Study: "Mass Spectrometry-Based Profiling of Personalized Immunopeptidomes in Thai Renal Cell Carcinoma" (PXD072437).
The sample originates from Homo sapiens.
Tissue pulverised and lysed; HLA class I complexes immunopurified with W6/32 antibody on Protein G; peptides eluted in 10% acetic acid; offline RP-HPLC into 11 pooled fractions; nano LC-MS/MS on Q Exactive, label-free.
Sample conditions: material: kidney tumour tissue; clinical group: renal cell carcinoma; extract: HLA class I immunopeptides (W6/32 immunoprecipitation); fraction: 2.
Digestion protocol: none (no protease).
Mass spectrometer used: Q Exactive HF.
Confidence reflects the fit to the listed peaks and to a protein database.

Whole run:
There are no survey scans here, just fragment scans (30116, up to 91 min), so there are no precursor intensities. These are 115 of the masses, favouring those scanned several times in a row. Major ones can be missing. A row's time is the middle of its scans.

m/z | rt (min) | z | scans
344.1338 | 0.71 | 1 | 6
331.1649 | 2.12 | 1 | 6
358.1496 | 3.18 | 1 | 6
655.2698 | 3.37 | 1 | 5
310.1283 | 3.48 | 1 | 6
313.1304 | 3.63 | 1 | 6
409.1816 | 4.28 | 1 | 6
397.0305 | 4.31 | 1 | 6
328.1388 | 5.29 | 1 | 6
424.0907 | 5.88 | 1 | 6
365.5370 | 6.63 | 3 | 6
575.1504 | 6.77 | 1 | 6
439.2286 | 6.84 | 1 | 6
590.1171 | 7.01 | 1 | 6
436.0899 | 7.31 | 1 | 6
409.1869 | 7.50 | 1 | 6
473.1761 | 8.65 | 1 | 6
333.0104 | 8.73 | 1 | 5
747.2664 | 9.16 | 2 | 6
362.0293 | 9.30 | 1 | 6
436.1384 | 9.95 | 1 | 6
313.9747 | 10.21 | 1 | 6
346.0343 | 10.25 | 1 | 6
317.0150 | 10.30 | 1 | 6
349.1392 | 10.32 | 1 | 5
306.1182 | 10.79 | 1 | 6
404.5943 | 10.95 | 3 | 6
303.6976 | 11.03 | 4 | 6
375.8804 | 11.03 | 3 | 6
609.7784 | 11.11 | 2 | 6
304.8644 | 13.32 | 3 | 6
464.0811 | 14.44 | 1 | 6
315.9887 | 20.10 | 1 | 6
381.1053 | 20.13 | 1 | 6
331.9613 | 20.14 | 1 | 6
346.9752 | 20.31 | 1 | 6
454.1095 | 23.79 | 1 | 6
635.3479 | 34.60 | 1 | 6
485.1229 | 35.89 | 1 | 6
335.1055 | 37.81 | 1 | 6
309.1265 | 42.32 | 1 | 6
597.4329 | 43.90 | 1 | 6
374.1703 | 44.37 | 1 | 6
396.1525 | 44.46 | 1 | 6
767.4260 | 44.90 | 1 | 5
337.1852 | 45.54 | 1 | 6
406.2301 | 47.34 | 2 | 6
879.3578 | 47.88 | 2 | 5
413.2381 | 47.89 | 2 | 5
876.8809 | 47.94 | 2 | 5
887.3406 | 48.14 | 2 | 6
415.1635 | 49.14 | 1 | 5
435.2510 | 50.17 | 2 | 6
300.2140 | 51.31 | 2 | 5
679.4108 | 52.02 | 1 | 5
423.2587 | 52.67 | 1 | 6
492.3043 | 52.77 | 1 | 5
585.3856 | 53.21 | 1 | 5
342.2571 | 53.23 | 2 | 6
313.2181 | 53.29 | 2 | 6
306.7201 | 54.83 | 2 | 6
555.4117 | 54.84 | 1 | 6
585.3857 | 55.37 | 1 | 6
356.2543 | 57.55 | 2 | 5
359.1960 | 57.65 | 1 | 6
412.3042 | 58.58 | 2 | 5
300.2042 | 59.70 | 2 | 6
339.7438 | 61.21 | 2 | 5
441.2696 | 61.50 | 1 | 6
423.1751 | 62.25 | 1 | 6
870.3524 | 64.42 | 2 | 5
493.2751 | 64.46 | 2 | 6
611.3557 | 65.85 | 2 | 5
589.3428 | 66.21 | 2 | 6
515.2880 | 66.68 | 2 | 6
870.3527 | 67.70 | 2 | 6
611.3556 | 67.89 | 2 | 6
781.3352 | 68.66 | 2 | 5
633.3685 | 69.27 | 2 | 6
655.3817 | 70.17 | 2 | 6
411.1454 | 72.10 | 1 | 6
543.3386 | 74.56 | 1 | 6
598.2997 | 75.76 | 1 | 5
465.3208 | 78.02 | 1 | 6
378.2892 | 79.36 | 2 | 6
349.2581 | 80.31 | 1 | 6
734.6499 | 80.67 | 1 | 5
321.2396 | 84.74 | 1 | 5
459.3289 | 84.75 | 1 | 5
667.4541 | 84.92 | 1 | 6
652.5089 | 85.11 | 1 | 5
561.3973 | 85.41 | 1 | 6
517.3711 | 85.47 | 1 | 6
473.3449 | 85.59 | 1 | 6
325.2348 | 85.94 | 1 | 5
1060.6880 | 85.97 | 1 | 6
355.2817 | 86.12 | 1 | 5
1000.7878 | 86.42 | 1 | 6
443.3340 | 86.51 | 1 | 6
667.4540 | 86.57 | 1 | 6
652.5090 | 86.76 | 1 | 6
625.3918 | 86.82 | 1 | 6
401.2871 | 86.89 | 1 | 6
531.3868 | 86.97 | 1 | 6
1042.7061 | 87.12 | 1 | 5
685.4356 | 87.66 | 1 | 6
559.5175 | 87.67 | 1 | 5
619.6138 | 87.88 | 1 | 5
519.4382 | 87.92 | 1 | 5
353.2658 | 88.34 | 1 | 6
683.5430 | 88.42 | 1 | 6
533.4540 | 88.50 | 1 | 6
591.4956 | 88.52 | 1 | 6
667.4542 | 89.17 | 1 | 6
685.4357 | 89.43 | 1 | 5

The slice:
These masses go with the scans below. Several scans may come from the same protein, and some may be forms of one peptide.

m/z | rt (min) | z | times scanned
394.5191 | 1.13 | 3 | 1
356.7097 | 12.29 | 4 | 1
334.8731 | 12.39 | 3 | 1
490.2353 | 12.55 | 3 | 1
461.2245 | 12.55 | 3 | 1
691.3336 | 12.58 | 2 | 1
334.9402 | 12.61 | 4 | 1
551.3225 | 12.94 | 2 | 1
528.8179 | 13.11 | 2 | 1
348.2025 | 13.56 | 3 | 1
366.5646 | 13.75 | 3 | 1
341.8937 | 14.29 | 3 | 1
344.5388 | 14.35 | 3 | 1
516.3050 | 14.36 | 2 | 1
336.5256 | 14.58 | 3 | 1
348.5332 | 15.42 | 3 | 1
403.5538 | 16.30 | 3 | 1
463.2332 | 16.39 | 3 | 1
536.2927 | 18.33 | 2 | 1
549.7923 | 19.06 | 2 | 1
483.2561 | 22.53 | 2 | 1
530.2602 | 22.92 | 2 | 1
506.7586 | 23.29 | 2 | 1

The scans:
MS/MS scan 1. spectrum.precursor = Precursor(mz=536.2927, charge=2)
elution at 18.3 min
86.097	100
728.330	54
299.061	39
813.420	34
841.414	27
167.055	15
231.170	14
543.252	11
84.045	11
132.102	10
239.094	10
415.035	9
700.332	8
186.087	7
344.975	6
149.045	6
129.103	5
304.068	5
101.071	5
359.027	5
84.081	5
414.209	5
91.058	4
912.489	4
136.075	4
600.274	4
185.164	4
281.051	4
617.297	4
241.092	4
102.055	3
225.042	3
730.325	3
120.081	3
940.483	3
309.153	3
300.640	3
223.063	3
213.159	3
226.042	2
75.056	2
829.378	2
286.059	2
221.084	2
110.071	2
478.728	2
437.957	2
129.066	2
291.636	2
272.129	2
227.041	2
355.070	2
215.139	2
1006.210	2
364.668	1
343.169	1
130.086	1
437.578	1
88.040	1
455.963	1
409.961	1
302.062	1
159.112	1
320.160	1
Plausible peptides: {"REGAEGQIVL": "99%"}
Protein: Cadherin-16 (CDH16, O75309)
Peak identities: immonium L/I = 86.10, b7 = 728.33, a8 = 813.42, b8 = 841.41, y2 = 231.17, b5 = 543.25, immonium E-H2O = 84.05, y1 = 132.10, a7 = 700.33, internal-GQ = 186.09, immonium Q = 101.07, b4 = 414.21, a9 = 912.49, b6 = 600.27, immonium E = 102.06, b9 = 940.48, b6²⁺ = 300.64, y2-H2O = 213.16, internal-GA = 129.07, b6-H2O²⁺ = 291.64, b5²⁺ = 272.13, b7²⁺ = 364.67, b3 = 343.17

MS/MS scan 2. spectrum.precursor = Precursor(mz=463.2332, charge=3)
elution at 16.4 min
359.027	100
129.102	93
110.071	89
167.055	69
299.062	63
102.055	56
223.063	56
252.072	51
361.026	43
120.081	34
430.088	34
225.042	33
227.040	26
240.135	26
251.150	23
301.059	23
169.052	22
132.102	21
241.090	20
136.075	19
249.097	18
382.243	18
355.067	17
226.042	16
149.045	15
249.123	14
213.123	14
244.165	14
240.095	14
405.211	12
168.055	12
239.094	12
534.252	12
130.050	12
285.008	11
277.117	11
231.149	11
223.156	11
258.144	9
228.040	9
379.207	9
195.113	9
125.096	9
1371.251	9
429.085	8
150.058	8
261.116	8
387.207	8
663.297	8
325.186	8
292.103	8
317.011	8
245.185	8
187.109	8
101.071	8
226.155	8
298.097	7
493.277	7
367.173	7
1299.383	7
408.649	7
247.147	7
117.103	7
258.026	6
Plausible peptides: {"KEFEENTQHLL": "99%"}
Protein: Transmembrane protein 131-like (TMEM131L, A2VDJ0)
Peak identities: immonium H = 110.07, immonium E = 102.06, immonium F = 120.08, b2-H2O = 240.14, y1 = 132.10, y3 = 382.24, b3 = 405.21, b4 = 534.25, b2 = 258.14, b3-H2O = 387.21, b5 = 663.30, y2 = 245.19, immonium Q = 101.07, y4-NH3 = 493.28

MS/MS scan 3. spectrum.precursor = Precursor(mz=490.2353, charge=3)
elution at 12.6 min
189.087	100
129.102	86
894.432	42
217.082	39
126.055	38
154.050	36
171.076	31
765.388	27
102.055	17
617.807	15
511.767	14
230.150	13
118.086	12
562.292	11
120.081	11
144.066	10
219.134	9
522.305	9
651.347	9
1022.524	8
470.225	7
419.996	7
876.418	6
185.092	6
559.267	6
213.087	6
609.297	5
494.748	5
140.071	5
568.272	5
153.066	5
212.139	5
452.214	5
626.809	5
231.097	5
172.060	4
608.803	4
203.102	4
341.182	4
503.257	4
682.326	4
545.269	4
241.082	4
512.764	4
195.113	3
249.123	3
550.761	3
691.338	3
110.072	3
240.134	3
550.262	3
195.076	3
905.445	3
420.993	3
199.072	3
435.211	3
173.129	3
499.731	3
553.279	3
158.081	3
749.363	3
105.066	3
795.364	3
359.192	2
Plausible peptides: {"SEETKENERFTV": "99%"}
Protein: Complement C3 (C3, Q2UVX4, Bos taurus), a common contaminant
Peak identities: a2 = 189.09, y7 = 894.43, b2 = 217.08, y6 = 765.39, immonium E = 102.06, y10-H2O²⁺ = 617.81, y8²⁺ = 511.77, internal-TK = 230.15, y1 = 118.09, y9²⁺ = 562.29, immonium F = 120.08, y2 = 219.13, y4 = 522.31, y5 = 651.35, y8 = 1022.52, y7-H2O = 876.42, internal-ET-H2O = 213.09, internal-TK-H2O = 212.14, y10²⁺ = 626.81, internal-ET = 231.10, internal-ET-CO = 203.10, internal-ETK-H2O = 341.18, y8-NH3²⁺ = 503.26, y11-H2O²⁺ = 682.33, internal-FT = 249.12, y11²⁺ = 691.34, b2-H2O = 199.07, y9-H2O²⁺ = 553.28, internal-ETK = 359.19

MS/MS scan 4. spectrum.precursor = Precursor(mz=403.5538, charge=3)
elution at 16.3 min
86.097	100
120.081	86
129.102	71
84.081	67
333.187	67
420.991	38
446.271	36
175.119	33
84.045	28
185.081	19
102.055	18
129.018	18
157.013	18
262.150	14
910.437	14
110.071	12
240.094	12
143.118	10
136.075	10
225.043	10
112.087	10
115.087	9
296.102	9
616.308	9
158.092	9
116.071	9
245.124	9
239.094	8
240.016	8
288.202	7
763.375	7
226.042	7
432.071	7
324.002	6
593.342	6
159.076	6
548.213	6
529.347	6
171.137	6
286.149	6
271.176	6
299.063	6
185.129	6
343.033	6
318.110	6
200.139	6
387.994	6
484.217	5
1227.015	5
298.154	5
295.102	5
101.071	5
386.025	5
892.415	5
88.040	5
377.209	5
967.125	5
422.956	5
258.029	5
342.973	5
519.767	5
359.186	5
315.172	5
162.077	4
Plausible peptides: {"VAKGMEFLASR": "99%"}
Protein: Vascular endothelial growth factor receptor 2 (KDR, P35968)
Peak identities: immonium L/I = 86.10, immonium F = 120.08, immonium K-NH3 = 84.08, y3 = 333.19, y4 = 446.27, y1 = 175.12, immonium E-H2O = 84.05, immonium E = 102.06, y2 = 262.15, y8 = 910.44, a2 = 143.12, immonium R-NH3 = 112.09, b6 = 616.31, y1-NH3 = 158.09, y2-NH3 = 245.12, b7 = 763.38, y5 = 593.34, internal-AS = 159.08, internal-LA = 185.13, internal-GME = 318.11, internal-AK = 200.14, y8-H2O = 892.42, y9²⁺ = 519.77, y3-H2O = 315.17

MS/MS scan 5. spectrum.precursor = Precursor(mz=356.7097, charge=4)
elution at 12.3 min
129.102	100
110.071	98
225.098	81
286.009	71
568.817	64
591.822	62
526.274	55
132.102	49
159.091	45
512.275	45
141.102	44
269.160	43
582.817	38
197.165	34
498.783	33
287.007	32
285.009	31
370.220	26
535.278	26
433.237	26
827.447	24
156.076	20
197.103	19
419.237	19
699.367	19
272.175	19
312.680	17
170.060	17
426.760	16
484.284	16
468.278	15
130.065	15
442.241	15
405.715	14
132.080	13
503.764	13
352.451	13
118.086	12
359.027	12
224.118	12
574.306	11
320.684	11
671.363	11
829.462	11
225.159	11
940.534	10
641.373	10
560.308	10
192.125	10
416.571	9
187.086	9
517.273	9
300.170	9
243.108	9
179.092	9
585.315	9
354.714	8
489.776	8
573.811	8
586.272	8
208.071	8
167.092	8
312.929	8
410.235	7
Plausible peptides: {"KLWERNIKSHL": "99%"}
Protein: PEST proteolytic signal-containing nuclear protein (PCNP, Q8WW12)
Peak identities: immonium H = 110.07, y9²⁺ = 591.82, y1 = 132.10, immonium W = 159.09, y2 = 269.16, y9-H2O²⁺ = 582.82, y8²⁺ = 498.78, b6 = 827.45, y4 = 484.28, b6-NH3²⁺ = 405.72, precursor-NH3⁴⁺ = 352.45, b2-NH3 = 225.16, b7 = 940.53, internal-LWER = 585.32, y8-H2O²⁺ = 489.78, internal-WERN = 586.27

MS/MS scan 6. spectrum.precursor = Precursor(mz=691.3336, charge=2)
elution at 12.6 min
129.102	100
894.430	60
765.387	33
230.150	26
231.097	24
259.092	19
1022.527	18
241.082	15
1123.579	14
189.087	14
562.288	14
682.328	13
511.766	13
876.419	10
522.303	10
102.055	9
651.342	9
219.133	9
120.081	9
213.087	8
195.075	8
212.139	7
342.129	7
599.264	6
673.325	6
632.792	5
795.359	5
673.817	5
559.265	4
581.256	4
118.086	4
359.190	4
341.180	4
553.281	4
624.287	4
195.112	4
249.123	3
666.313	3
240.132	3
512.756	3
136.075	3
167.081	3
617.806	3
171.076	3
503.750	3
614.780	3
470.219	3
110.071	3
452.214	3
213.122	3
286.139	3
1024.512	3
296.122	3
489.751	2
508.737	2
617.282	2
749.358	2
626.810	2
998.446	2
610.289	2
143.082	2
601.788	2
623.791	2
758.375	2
Relative to scan 3, the neutral mass is about 87.03 Da lighter. Recurring here: scan 3's y4, y5, y6, y7, y8, y8²⁺, y9²⁺ and y10²⁺.
Plausible peptides: {"EETKENERFTV": "99%"}
Protein: Complement C3 (C3, Q2UVX4, Bos taurus), a common contaminant
Peak identities: y7 = 894.43, y6 = 765.39, internal-TK = 230.15, a2 = 231.10, b2 = 259.09, y8 = 1022.53, b2-H2O = 241.08, y9 = 1123.58, y9²⁺ = 562.29, precursor-H2O²⁺ = 682.33, y8²⁺ = 511.77, y7-H2O = 876.42, y4 = 522.30, a1 = 102.06, y5 = 651.34, y2 = 219.13, immonium F = 120.08, internal-TK-H2O = 212.14, b3-H2O = 342.13, b5-H2O = 599.26, b10²⁺ = 632.79, y1 = 118.09, internal-ETK = 359.19, internal-ETK-H2O = 341.18, y9-H2O²⁺ = 553.28, internal-FT = 249.12, y10-H2O²⁺ = 617.81, b4-H2O = 470.22, b8²⁺ = 508.74, b5 = 617.28, y10²⁺ = 626.81, b8-H2O = 998.45, b10-H2O²⁺ = 623.79

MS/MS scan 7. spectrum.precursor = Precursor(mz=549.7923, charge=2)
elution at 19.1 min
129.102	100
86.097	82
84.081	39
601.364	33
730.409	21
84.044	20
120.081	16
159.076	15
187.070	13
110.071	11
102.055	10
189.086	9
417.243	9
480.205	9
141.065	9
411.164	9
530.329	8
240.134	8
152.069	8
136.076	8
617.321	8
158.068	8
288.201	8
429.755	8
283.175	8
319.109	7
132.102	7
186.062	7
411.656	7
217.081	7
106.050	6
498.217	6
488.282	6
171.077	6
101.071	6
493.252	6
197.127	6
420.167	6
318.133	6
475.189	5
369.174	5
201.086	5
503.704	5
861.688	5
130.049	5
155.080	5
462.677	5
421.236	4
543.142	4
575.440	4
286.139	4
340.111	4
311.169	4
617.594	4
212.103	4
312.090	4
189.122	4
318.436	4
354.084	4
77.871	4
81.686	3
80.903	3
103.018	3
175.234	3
Plausible peptides: {"(pyro)-QEKEAIERL": "99%"}
Protein: UV excision repair protein RAD23 homolog A (RAD23A, P54725) (or a close relative)
Peak identities: immonium L/I = 86.10, immonium K-NH3 = 84.08, y5 = 601.36, y6 = 730.41, a1 = 84.04, immonium E = 102.06, y3 = 417.24, b4-H2O = 480.21, y4 = 530.33, y2 = 288.20, y7²⁺ = 429.76, y1 = 132.10, b4 = 498.22, immonium Q = 101.07, b3 = 369.17, y7-NH3²⁺ = 421.24

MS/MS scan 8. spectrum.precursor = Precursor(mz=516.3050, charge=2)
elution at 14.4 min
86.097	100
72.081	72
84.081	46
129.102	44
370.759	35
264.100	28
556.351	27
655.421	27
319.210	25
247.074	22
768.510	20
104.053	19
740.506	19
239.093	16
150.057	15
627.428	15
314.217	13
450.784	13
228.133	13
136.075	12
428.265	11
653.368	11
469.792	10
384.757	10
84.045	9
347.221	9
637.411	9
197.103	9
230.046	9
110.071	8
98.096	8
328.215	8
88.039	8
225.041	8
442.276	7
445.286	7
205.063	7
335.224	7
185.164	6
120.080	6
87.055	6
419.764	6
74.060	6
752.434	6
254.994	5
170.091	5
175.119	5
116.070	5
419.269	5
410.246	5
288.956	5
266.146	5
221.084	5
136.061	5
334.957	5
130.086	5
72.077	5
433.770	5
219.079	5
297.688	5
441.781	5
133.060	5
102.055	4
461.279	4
Plausible peptides: {"GRITKVLNM": "99%"}
Protein: Structural maintenance of chromosomes protein 2 (SMC2, O95347)
Peak identities: immonium L/I = 86.10, immonium V = 72.08, immonium K-NH3 = 84.08, y2 = 264.10, b5 = 556.35, b6 = 655.42, b6-H2O²⁺ = 319.21, y2-NH3 = 247.07, b7 = 768.51, immonium M = 104.05, a7 = 740.51, y1 = 150.06, a6 = 627.43, internal-LN = 228.13, b4 = 428.27, b7²⁺ = 384.76, b6-H2O = 637.41, b2-NH3 = 197.10, b6²⁺ = 328.22, immonium N = 87.06, immonium T = 74.06, b4-H2O = 410.25, b8²⁺ = 441.78

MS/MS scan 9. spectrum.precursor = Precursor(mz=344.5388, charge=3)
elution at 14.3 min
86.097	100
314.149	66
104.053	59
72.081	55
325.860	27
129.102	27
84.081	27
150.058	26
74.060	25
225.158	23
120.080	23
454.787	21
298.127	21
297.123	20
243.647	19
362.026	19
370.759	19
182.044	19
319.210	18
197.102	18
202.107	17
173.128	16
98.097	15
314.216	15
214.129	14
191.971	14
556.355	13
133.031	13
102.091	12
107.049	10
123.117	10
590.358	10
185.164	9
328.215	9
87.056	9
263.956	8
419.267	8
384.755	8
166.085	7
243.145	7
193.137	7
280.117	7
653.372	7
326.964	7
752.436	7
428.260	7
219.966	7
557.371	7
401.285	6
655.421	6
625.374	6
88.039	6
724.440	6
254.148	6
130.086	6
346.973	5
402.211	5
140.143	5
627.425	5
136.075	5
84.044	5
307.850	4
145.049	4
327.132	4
The same neutral mass as scan 8, in a different charge state and at about the same time. Recurring here: scan 8's b4, b5, b6, b6²⁺, b7²⁺ and y1.
Plausible peptides: {"GRITKVLNM": "99%"}
Protein: Structural maintenance of chromosomes protein 2 (SMC2, O95347)
Peak identities: immonium L/I = 86.10, immonium M = 104.05, immonium V = 72.08, immonium K-NH3 = 84.08, y1 = 150.06, immonium T = 74.06, b6-H2O²⁺ = 319.21, b2-NH3 = 197.10, b2 = 214.13, b5 = 556.36, b6²⁺ = 328.22, immonium N = 87.06, b7²⁺ = 384.76, b4 = 428.26, b6 = 655.42, a6 = 627.43

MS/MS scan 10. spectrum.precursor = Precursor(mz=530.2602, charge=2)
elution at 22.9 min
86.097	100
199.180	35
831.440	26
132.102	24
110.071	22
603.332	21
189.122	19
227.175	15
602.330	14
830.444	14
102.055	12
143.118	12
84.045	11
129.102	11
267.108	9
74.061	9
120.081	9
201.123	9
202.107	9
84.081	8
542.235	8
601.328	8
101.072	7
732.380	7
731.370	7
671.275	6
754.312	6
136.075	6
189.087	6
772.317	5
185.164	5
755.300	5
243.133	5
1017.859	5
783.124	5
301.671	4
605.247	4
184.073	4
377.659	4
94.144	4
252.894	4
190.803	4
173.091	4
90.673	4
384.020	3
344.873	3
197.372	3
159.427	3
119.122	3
Plausible peptides: {"HEFQETVGL": "99%"}
Protein: Ectopic P granules protein 5 homolog (EPG5, Q9HCE0)
Peak identities: immonium L/I = 86.10, y1 = 132.10, immonium H = 110.07, y2 = 189.12, immonium E = 102.06, immonium E-H2O = 84.05, b2 = 267.11, immonium T = 74.06, immonium F = 120.08, internal-TV = 201.12, b4 = 542.24, immonium Q = 101.07, b5 = 671.28, b6-H2O = 754.31, b6 = 772.32, b6-NH3 = 755.30, b6-H2O²⁺ = 377.66

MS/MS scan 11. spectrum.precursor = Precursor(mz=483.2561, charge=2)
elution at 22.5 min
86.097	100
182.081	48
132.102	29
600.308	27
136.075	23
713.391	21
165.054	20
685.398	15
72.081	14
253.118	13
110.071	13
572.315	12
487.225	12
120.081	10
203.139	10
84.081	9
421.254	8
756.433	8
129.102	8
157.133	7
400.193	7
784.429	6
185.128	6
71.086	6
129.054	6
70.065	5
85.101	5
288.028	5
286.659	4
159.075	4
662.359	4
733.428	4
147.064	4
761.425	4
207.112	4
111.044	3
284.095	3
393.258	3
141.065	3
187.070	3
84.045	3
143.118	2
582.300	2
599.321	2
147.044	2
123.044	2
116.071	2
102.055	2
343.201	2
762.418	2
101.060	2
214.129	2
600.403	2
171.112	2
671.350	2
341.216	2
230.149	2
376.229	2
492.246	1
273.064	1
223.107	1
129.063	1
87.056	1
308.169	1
Plausible peptides: {"GRADSILAY": "90%", "GTGRDLIAY": "10%"}
Protein: B-cell CLL/lymphoma 9-like protein (BCL9L, Q86UU0)
Peak identities (best match): immonium L/I = 86.10, y1 = 182.08, b6 = 600.31, immonium Y = 136.08, b7 = 713.39, a7 = 685.40, y2 = 253.12, a6 = 572.32, b5 = 487.23, a8 = 756.43, internal-LA-CO = 157.13, b4 = 400.19, b8 = 784.43, internal-LA = 185.13, internal-AD-CO = 159.08, internal-AD = 187.07, b6-H2O = 582.30, b2 = 214.13

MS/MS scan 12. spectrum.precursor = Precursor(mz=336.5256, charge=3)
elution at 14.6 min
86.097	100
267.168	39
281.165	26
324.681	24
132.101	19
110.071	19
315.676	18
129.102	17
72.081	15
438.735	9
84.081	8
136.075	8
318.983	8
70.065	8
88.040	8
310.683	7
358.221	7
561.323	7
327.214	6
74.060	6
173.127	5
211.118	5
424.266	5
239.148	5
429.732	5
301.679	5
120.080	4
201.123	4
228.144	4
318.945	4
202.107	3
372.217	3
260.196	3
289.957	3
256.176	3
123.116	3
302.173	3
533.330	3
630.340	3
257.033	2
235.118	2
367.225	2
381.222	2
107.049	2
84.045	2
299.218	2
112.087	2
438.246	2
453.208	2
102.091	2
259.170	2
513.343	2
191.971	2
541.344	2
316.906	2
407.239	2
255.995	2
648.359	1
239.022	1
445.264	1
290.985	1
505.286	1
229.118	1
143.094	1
Plausible peptides: {"ARVPHSLDL": "99%"}
Protein: E3 ubiquitin-protein ligase HUWE1 (HUWE1, Q7Z6Z7)
Peak identities: immonium L/I = 86.10, b5²⁺ = 281.17, b6²⁺ = 324.68, y1 = 132.10, immonium H = 110.07, b6-H2O²⁺ = 315.68, immonium V = 72.08, b8²⁺ = 438.74, immonium P = 70.07, immonium D = 88.04, b5 = 561.32, b3 = 327.21, internal-SL-CO = 173.13, b2-NH3 = 211.12, b4 = 424.27, b8-H2O²⁺ = 429.73, internal-SL = 201.12, b2 = 228.14, b7-H2O²⁺ = 372.22, internal-RV = 256.18, a5 = 533.33, b6-H2O = 630.34, internal-PH = 235.12, b7²⁺ = 381.22, a3 = 299.22, immonium R-NH3 = 112.09, internal-HSLD = 453.21, b4-NH3 = 407.24, b6 = 648.36, y2-H2O = 229.12

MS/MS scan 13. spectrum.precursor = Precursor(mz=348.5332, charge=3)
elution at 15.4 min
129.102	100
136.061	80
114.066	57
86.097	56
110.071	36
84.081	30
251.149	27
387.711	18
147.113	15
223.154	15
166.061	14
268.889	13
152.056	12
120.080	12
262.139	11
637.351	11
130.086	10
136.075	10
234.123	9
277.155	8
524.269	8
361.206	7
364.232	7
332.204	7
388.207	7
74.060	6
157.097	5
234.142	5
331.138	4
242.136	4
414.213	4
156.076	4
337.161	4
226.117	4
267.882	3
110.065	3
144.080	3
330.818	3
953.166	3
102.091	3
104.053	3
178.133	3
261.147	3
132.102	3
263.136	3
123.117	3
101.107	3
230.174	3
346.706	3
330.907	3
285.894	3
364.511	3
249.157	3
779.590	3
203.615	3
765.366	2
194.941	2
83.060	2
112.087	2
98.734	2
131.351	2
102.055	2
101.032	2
Plausible peptides: {"GVIHIYVDK": "99%"}
Protein: RNA-binding protein 39 (RBM39, Q14498)
Peak identities: a2 = 129.10, immonium L/I = 86.10, immonium H = 110.07, immonium K-NH3 = 84.08, internal-IH = 251.15, y6²⁺ = 387.71, y1 = 147.11, internal-IH-CO = 223.15, y2 = 262.14, y5 = 637.35, y1-NH3 = 130.09, immonium Y = 136.08, internal-IY = 277.16, y4 = 524.27, y3 = 361.21, internal-IHI = 364.23, y1²⁺ = 74.06, b2 = 157.10, internal-HIY = 414.21, internal-YV = 263.14, immonium K = 101.11, internal-IY-CO = 249.16

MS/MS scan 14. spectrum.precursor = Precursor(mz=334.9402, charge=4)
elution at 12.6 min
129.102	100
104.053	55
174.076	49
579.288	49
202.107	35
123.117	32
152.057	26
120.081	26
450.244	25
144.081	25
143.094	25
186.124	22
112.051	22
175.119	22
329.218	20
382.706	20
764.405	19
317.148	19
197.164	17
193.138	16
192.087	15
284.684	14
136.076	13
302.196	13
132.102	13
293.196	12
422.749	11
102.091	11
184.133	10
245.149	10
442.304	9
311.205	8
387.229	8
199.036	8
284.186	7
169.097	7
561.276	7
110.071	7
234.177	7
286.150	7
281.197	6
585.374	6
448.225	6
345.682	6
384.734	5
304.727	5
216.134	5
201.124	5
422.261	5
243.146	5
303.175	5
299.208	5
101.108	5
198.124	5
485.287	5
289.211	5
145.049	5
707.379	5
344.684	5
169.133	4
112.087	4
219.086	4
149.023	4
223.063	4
Plausible peptides: {"KSLLMGKEFQR": "99%"}
Protein: COP9 signalosome complex subunit 1 (GPS1, Q13098)
Peak identities: immonium M = 104.05, y4 = 579.29, immonium F = 120.08, y3 = 450.24, y1 = 175.12, b3 = 329.22, y6²⁺ = 382.71, y6 = 764.41, b4 = 442.30, b3-H2O = 311.21, y4-H2O = 561.28, y2-NH3 = 286.15, y7²⁺ = 448.23, y5-NH3²⁺ = 345.68, b2 = 216.13, y2 = 303.18, a1 = 101.11, b2-H2O = 198.12, y5 = 707.38, immonium R-NH3 = 112.09

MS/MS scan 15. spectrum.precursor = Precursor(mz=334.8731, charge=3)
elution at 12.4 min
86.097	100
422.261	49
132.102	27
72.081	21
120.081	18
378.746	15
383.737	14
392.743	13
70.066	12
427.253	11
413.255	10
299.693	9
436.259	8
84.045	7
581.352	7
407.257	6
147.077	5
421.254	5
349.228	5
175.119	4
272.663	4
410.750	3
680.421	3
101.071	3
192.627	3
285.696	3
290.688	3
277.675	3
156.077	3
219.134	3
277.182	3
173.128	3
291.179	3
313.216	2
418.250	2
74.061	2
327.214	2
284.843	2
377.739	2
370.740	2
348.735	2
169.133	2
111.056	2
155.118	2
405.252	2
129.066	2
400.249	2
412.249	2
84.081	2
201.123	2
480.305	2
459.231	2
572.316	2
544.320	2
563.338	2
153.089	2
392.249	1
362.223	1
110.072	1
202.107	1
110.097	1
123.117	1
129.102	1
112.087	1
Plausible peptides: {"ARRLTVSSL": "99%"}
Protein: Filamin-A (FLNA, P21333)
Peak identities: immonium L/I = 86.10, y1 = 132.10, immonium V = 72.08, b7-H2O²⁺ = 383.74, b7²⁺ = 392.74, b8-H2O²⁺ = 427.25, b5²⁺ = 299.69, b8²⁺ = 436.26, b5-NH3 = 581.35, b6²⁺ = 349.23, b6-NH3 = 680.42, b3²⁺ = 192.63, b5-H2O²⁺ = 290.69, y2 = 219.13, b5-NH3²⁺ = 291.18, immonium T = 74.06, y2-H2O = 201.12, b4-NH3 = 480.31, immonium R-NH3 = 112.09

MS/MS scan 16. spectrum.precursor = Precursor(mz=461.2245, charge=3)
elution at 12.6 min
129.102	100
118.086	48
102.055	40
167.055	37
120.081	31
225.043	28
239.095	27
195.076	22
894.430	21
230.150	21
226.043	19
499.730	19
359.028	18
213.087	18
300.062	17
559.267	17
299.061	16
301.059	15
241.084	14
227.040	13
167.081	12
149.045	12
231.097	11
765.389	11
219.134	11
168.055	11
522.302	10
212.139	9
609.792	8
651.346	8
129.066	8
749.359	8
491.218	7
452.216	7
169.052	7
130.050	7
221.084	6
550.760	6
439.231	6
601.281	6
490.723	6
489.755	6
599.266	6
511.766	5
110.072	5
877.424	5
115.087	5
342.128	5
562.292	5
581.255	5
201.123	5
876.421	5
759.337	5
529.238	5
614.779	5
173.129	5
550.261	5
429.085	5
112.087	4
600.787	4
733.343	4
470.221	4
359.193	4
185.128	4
Same neutral mass as scan 6, at another charge and at about the same time. The peaks in common include that scan's y1, y2, y4, y5, y6, y7, y8²⁺ and y9²⁺.
Plausible peptides: {"EETKENERFTV": "99%"}
Protein: Complement C3 (C3, Q2UVX4, Bos taurus), a common contaminant
Peak identities: y1 = 118.09, a1 = 102.06, immonium F = 120.08, y7 = 894.43, b8-H2O²⁺ = 499.73, b2-H2O = 241.08, a2 = 231.10, y6 = 765.39, y2 = 219.13, y4 = 522.30, y5 = 651.35, b5-H2O = 599.27, y8²⁺ = 511.77, y7-H2O M+1 = 877.42, b3-H2O = 342.13, y9²⁺ = 562.29, y2-H2O = 201.12, y7-H2O = 876.42, internal-ENER = 529.24, immonium R-NH3 = 112.09, b4-H2O = 470.22, internal-ETK = 359.19

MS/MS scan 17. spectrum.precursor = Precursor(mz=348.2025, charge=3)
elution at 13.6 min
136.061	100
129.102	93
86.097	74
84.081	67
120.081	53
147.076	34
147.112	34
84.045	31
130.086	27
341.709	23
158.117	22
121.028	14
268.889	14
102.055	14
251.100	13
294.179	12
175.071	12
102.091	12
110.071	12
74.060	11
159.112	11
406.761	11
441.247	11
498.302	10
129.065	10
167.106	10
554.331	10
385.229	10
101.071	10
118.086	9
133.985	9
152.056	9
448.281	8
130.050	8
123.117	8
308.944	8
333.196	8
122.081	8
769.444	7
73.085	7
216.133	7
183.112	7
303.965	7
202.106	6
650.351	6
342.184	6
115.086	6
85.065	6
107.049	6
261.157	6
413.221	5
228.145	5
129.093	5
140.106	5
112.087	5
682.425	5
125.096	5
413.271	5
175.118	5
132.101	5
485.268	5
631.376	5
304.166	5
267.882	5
Plausible peptides: {"VSSSKIFFK": "99%"}
Protein: FERM domain-containing protein 3 (FRMD3, A2A2Y4)
Peak identities: y1-H2O = 129.10, immonium L/I = 86.10, immonium K-NH3 = 84.08, immonium F = 120.08, y1 = 147.11, y1-NH3 = 130.09, y2 = 294.18, y1²⁺ = 74.06, a2 = 159.11, y3 = 441.25, y4 = 554.33, y6²⁺ = 385.23, y5 = 682.43

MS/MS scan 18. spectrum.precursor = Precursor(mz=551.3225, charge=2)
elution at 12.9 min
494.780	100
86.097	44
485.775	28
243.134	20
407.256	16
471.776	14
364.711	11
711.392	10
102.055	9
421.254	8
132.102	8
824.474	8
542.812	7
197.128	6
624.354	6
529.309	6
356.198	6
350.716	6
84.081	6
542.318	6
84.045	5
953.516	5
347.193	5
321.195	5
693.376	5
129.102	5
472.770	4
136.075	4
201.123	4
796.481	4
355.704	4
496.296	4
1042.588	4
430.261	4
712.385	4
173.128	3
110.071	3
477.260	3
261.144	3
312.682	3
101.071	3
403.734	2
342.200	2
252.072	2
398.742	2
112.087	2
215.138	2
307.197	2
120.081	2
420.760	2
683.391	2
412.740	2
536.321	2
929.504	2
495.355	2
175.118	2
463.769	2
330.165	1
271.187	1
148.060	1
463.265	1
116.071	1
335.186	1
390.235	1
Plausible peptides: {"RRTVQSLEI": "99%"}
Protein: Keratin, type I cytoskeletal 18 (KRT18, P05783) (or a close relative)
Peak identities: immonium L/I = 86.10, b8²⁺ = 485.78, y2-H2O = 243.13, b6²⁺ = 364.71, b6-NH3 = 711.39, immonium E = 102.06, b7²⁺ = 421.25, y1 = 132.10, b7-NH3 = 824.47, precursor-NH3²⁺ = 542.81, b5-NH3 = 624.35, b6-NH3²⁺ = 356.20, precursor-H2O²⁺ = 542.32, immonium E-H2O = 84.05, b8-NH3 = 953.52, b5²⁺ = 321.20, internal-TV = 201.12, b6-H2O²⁺ = 355.70, b4-NH3 = 496.30, internal-TV-CO = 173.13, b8-NH3²⁺ = 477.26, y2 = 261.14, b5-NH3²⁺ = 312.68, immonium Q = 101.07, immonium R-NH3 = 112.09, b7-NH3²⁺ = 412.74, internal-SLE = 330.17

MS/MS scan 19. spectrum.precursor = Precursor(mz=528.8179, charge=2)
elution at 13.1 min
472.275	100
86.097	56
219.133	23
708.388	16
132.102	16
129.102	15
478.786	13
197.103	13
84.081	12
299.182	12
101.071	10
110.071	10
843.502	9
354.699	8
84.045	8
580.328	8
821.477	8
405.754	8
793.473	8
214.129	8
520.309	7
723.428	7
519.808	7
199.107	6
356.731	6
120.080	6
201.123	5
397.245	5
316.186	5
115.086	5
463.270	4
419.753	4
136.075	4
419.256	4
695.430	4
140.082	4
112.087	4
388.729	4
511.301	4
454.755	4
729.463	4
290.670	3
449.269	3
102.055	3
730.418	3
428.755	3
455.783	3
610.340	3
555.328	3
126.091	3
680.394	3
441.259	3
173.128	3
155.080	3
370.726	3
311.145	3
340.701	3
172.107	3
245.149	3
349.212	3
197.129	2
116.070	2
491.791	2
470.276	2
Plausible peptides: {"GRNIRQLSL": "99%"}
Protein: Suppressor of SWI4 1 homolog (PPAN, Q9NQ55)
Peak identities: immonium L/I = 86.10, y2 = 219.13, b6-NH3 = 708.39, y1 = 132.10, b2-NH3 = 197.10, b5²⁺ = 299.18, immonium Q = 101.07, y7 = 843.50, b6-NH3²⁺ = 354.70, immonium Q-NH3 = 84.05, b5-NH3 = 580.33, b7-NH3 = 821.48, b2 = 214.13, precursor-H2O²⁺ M+1 = 520.31, precursor-H2O²⁺ = 519.81, y2-H2O = 201.12, b8²⁺ = 463.27, b7²⁺ = 419.75, immonium R-NH3 = 112.09, b8-NH3²⁺ = 454.76, y6 = 729.46, b5-NH3²⁺ = 290.67, b4 = 441.26, b3-NH3 = 311.15, y8-NH3²⁺ = 491.79

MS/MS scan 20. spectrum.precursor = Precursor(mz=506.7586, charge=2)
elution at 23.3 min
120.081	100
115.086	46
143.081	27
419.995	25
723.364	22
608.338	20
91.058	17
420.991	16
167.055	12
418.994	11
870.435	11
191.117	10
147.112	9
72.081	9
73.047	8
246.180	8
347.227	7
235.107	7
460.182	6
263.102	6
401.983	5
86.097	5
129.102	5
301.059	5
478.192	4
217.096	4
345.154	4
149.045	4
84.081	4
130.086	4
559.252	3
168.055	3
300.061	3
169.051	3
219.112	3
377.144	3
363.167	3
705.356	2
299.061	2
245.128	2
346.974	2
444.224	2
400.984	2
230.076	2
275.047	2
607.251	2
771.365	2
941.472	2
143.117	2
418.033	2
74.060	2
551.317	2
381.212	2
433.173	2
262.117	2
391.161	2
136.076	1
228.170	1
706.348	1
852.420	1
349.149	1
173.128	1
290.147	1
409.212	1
Plausible peptides: {"AAFDGGFTVK": "99%"}
Protein: Lon protease homolog 2, peroxisomal (LONP2, Q86WA8)
Peak identities: immonium F = 120.08, a2 = 115.09, b2 = 143.08, y7 = 723.36, y6 = 608.34, y8 = 870.44, internal-AF-CO = 191.12, y1 = 147.11, immonium V = 72.08, y2 = 246.18, y3 = 347.23, internal-FD-CO = 235.11, internal-FD = 263.10, y1-H2O = 129.10, immonium K-NH3 = 84.08, y1-NH3 = 130.09, internal-AF = 219.11, internal-FDGG = 377.14, internal-GGFT = 363.17, y7-H2O = 705.36, internal-DGG = 230.08, y9 = 941.47, immonium T = 74.06, y5 = 551.32, internal-GGF = 262.12, internal-AFDG = 391.16, y2-H2O = 228.17, y8-H2O = 852.42, b3 = 290.15

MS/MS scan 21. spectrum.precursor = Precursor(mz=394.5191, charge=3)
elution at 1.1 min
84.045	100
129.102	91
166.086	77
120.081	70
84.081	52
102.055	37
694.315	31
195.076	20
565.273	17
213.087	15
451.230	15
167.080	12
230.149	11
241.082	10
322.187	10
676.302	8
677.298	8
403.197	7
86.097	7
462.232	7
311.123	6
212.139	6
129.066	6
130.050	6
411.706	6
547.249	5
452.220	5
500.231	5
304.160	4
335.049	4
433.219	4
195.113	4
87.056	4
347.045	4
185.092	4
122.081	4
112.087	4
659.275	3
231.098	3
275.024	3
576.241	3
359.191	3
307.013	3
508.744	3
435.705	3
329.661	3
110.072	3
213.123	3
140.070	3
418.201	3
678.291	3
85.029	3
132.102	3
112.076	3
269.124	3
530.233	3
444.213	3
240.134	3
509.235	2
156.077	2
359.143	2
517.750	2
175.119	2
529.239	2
Relative to scan 16, this peptide measures about 200.12 Da lighter. Shifted by that mass, divided by the ion's charge: scan 16's y4 to 322.19 (y2 here), y5 to 451.23 (y3 here), y6 to 565.27 (y4 here), y7 to 694.32 (y5 here), y8²⁺ to 411.71 (y6²⁺ here).
Plausible peptides: {"EETKENERF": "99%"}
Protein: Complement C3 (C3, Q2UVX4, Bos taurus), a common contaminant
Peak identities: immonium E-H2O = 84.05, y1 = 166.09, immonium F = 120.08, immonium K-NH3 = 84.08, a1 = 102.06, y5 = 694.32, y4 = 565.27, y3 = 451.23, internal-TK = 230.15, b2-H2O = 241.08, y2 = 322.19, y5-H2O = 676.30, y6-NH3²⁺ = 403.20, y7²⁺ = 462.23, internal-TK-H2O = 212.14, y6²⁺ = 411.71, y3-H2O = 433.22, immonium N = 87.06, immonium R-NH3 = 112.09, a2 = 231.10, internal-ETK = 359.19, y8-H2O²⁺ = 517.75, internal-ENER = 529.24

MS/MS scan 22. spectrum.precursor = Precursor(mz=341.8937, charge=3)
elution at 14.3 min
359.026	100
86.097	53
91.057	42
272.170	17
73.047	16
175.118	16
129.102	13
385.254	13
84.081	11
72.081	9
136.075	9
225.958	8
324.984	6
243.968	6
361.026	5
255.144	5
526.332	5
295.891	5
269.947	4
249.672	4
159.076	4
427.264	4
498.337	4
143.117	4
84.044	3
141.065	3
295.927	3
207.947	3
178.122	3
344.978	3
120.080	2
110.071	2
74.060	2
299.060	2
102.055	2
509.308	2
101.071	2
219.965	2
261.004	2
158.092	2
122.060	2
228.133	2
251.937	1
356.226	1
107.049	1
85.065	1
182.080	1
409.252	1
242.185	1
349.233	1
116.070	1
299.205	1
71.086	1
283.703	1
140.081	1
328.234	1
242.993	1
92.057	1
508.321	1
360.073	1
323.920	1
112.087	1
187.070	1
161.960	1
Plausible peptides: {"GLKQVIIPR": "99%"}
Protein: Lon protease homolog 2, peroxisomal (LONP2, Q86WA8)
Peak identities: immonium L/I = 86.10, y2 = 272.17, y1 = 175.12, y3 = 385.25, immonium K-NH3 = 84.08, immonium V = 72.08, y2-NH3 = 255.14, b5 = 526.33, y4²⁺ = 249.67, b4 = 427.26, y4 = 498.34, a2 = 143.12, immonium Q-NH3 = 84.04, b5-NH3 = 509.31, immonium Q = 101.07, y1-NH3 = 158.09, internal-KQV = 356.23, b4-H2O = 409.25, b3 = 299.21, b5-H2O = 508.32, immonium R-NH3 = 112.09

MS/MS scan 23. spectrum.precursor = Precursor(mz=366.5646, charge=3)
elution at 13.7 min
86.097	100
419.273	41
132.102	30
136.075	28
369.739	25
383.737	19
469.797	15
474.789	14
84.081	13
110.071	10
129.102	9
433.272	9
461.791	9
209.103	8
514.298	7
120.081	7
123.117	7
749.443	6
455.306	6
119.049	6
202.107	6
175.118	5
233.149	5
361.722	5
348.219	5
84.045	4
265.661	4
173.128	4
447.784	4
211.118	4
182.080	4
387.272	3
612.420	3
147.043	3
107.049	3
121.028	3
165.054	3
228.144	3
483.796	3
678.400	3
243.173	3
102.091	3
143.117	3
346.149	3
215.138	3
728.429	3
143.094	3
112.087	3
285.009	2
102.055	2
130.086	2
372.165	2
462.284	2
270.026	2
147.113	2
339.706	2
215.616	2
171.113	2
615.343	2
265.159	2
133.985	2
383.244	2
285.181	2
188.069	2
Plausible peptides: {"ARIRPTAVTL": "99%"}
Protein: SUN domain-containing protein 2 (SUN2, Q9UH99)
Peak identities: immonium L/I = 86.10, y1 = 132.10, b7²⁺ = 383.74, b9-H2O²⁺ = 474.79, b8²⁺ = 433.27, b7-NH3 = 749.44, y2 = 233.15, b6²⁺ = 348.22, b2-NH3 = 211.12, b2 = 228.14, b9²⁺ = 483.80, b6-NH3 = 678.40, internal-AV-CO = 143.12, y2-H2O = 215.14, immonium R-NH3 = 112.09, b6-NH3²⁺ = 339.71, internal-AV = 171.11

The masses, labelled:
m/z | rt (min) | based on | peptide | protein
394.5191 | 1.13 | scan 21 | EETKENERF | C3 of Bos taurus, a contaminant
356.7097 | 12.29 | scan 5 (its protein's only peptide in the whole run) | KLWERNIKSHL | PCNP (rests on one peptide)
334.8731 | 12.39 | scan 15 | ARRLTVSSL | FLNA
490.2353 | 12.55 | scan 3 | SEETKENERFTV | C3 of Bos taurus, a contaminant
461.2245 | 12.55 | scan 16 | EETKENERFTV | C3 of Bos taurus, a contaminant
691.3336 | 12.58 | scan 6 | EETKENERFTV | C3 of Bos taurus, a contaminant
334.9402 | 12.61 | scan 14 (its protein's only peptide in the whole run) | KSLLMGKEFQR | GPS1 (rests on one peptide)
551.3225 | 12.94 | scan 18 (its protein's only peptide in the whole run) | RRTVQSLEI | KRT18 (or a close relative) (rests on one peptide)
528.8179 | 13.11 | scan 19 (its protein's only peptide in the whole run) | GRNIRQLSL | PPAN (rests on one peptide)
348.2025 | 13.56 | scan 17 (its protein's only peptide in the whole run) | VSSSKIFFK | FRMD3 (rests on one peptide)
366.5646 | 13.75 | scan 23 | ARIRPTAVTL | SUN2
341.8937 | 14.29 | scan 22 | GLKQVIIPR | LONP2
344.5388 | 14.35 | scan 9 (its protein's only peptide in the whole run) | GRITKVLNM | SMC2 (rests on one peptide)
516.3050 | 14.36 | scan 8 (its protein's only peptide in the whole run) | GRITKVLNM | SMC2 (rests on one peptide)
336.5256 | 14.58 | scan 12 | ARVPHSLDL | HUWE1
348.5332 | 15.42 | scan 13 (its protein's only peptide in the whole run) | GVIHIYVDK | RBM39 (rests on one peptide)
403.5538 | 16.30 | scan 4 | VAKGMEFLASR | KDR
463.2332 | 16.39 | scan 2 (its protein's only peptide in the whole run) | KEFEENTQHLL | TMEM131L (rests on one peptide)
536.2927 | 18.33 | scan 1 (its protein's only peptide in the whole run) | REGAEGQIVL | CDH16 (rests on one peptide)
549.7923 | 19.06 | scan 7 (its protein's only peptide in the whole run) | (pyro)-QEKEAIERL | RAD23A (or a close relative) (rests on one peptide)
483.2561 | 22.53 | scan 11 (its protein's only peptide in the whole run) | GRADSILAY | BCL9L (rests on one peptide)
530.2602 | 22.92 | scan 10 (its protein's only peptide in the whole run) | HEFQETVGL | EPG5 (rests on one peptide)
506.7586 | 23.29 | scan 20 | AAFDGGFTVK | LONP2

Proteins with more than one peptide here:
- Scans 3, 6, 16 and 21: 3 peptides of Complement C3 (C3, Q2UVX4, Bos taurus), a common contaminant. These scans cover residues 1320-1331 of its 1661 residues.
- Scans 20 and 22: 2 peptides of Lon protease homolog 2, peroxisomal (LONP2, Q86WA8). These scans cover residues 794-802 and 833-842 of its 852 residues.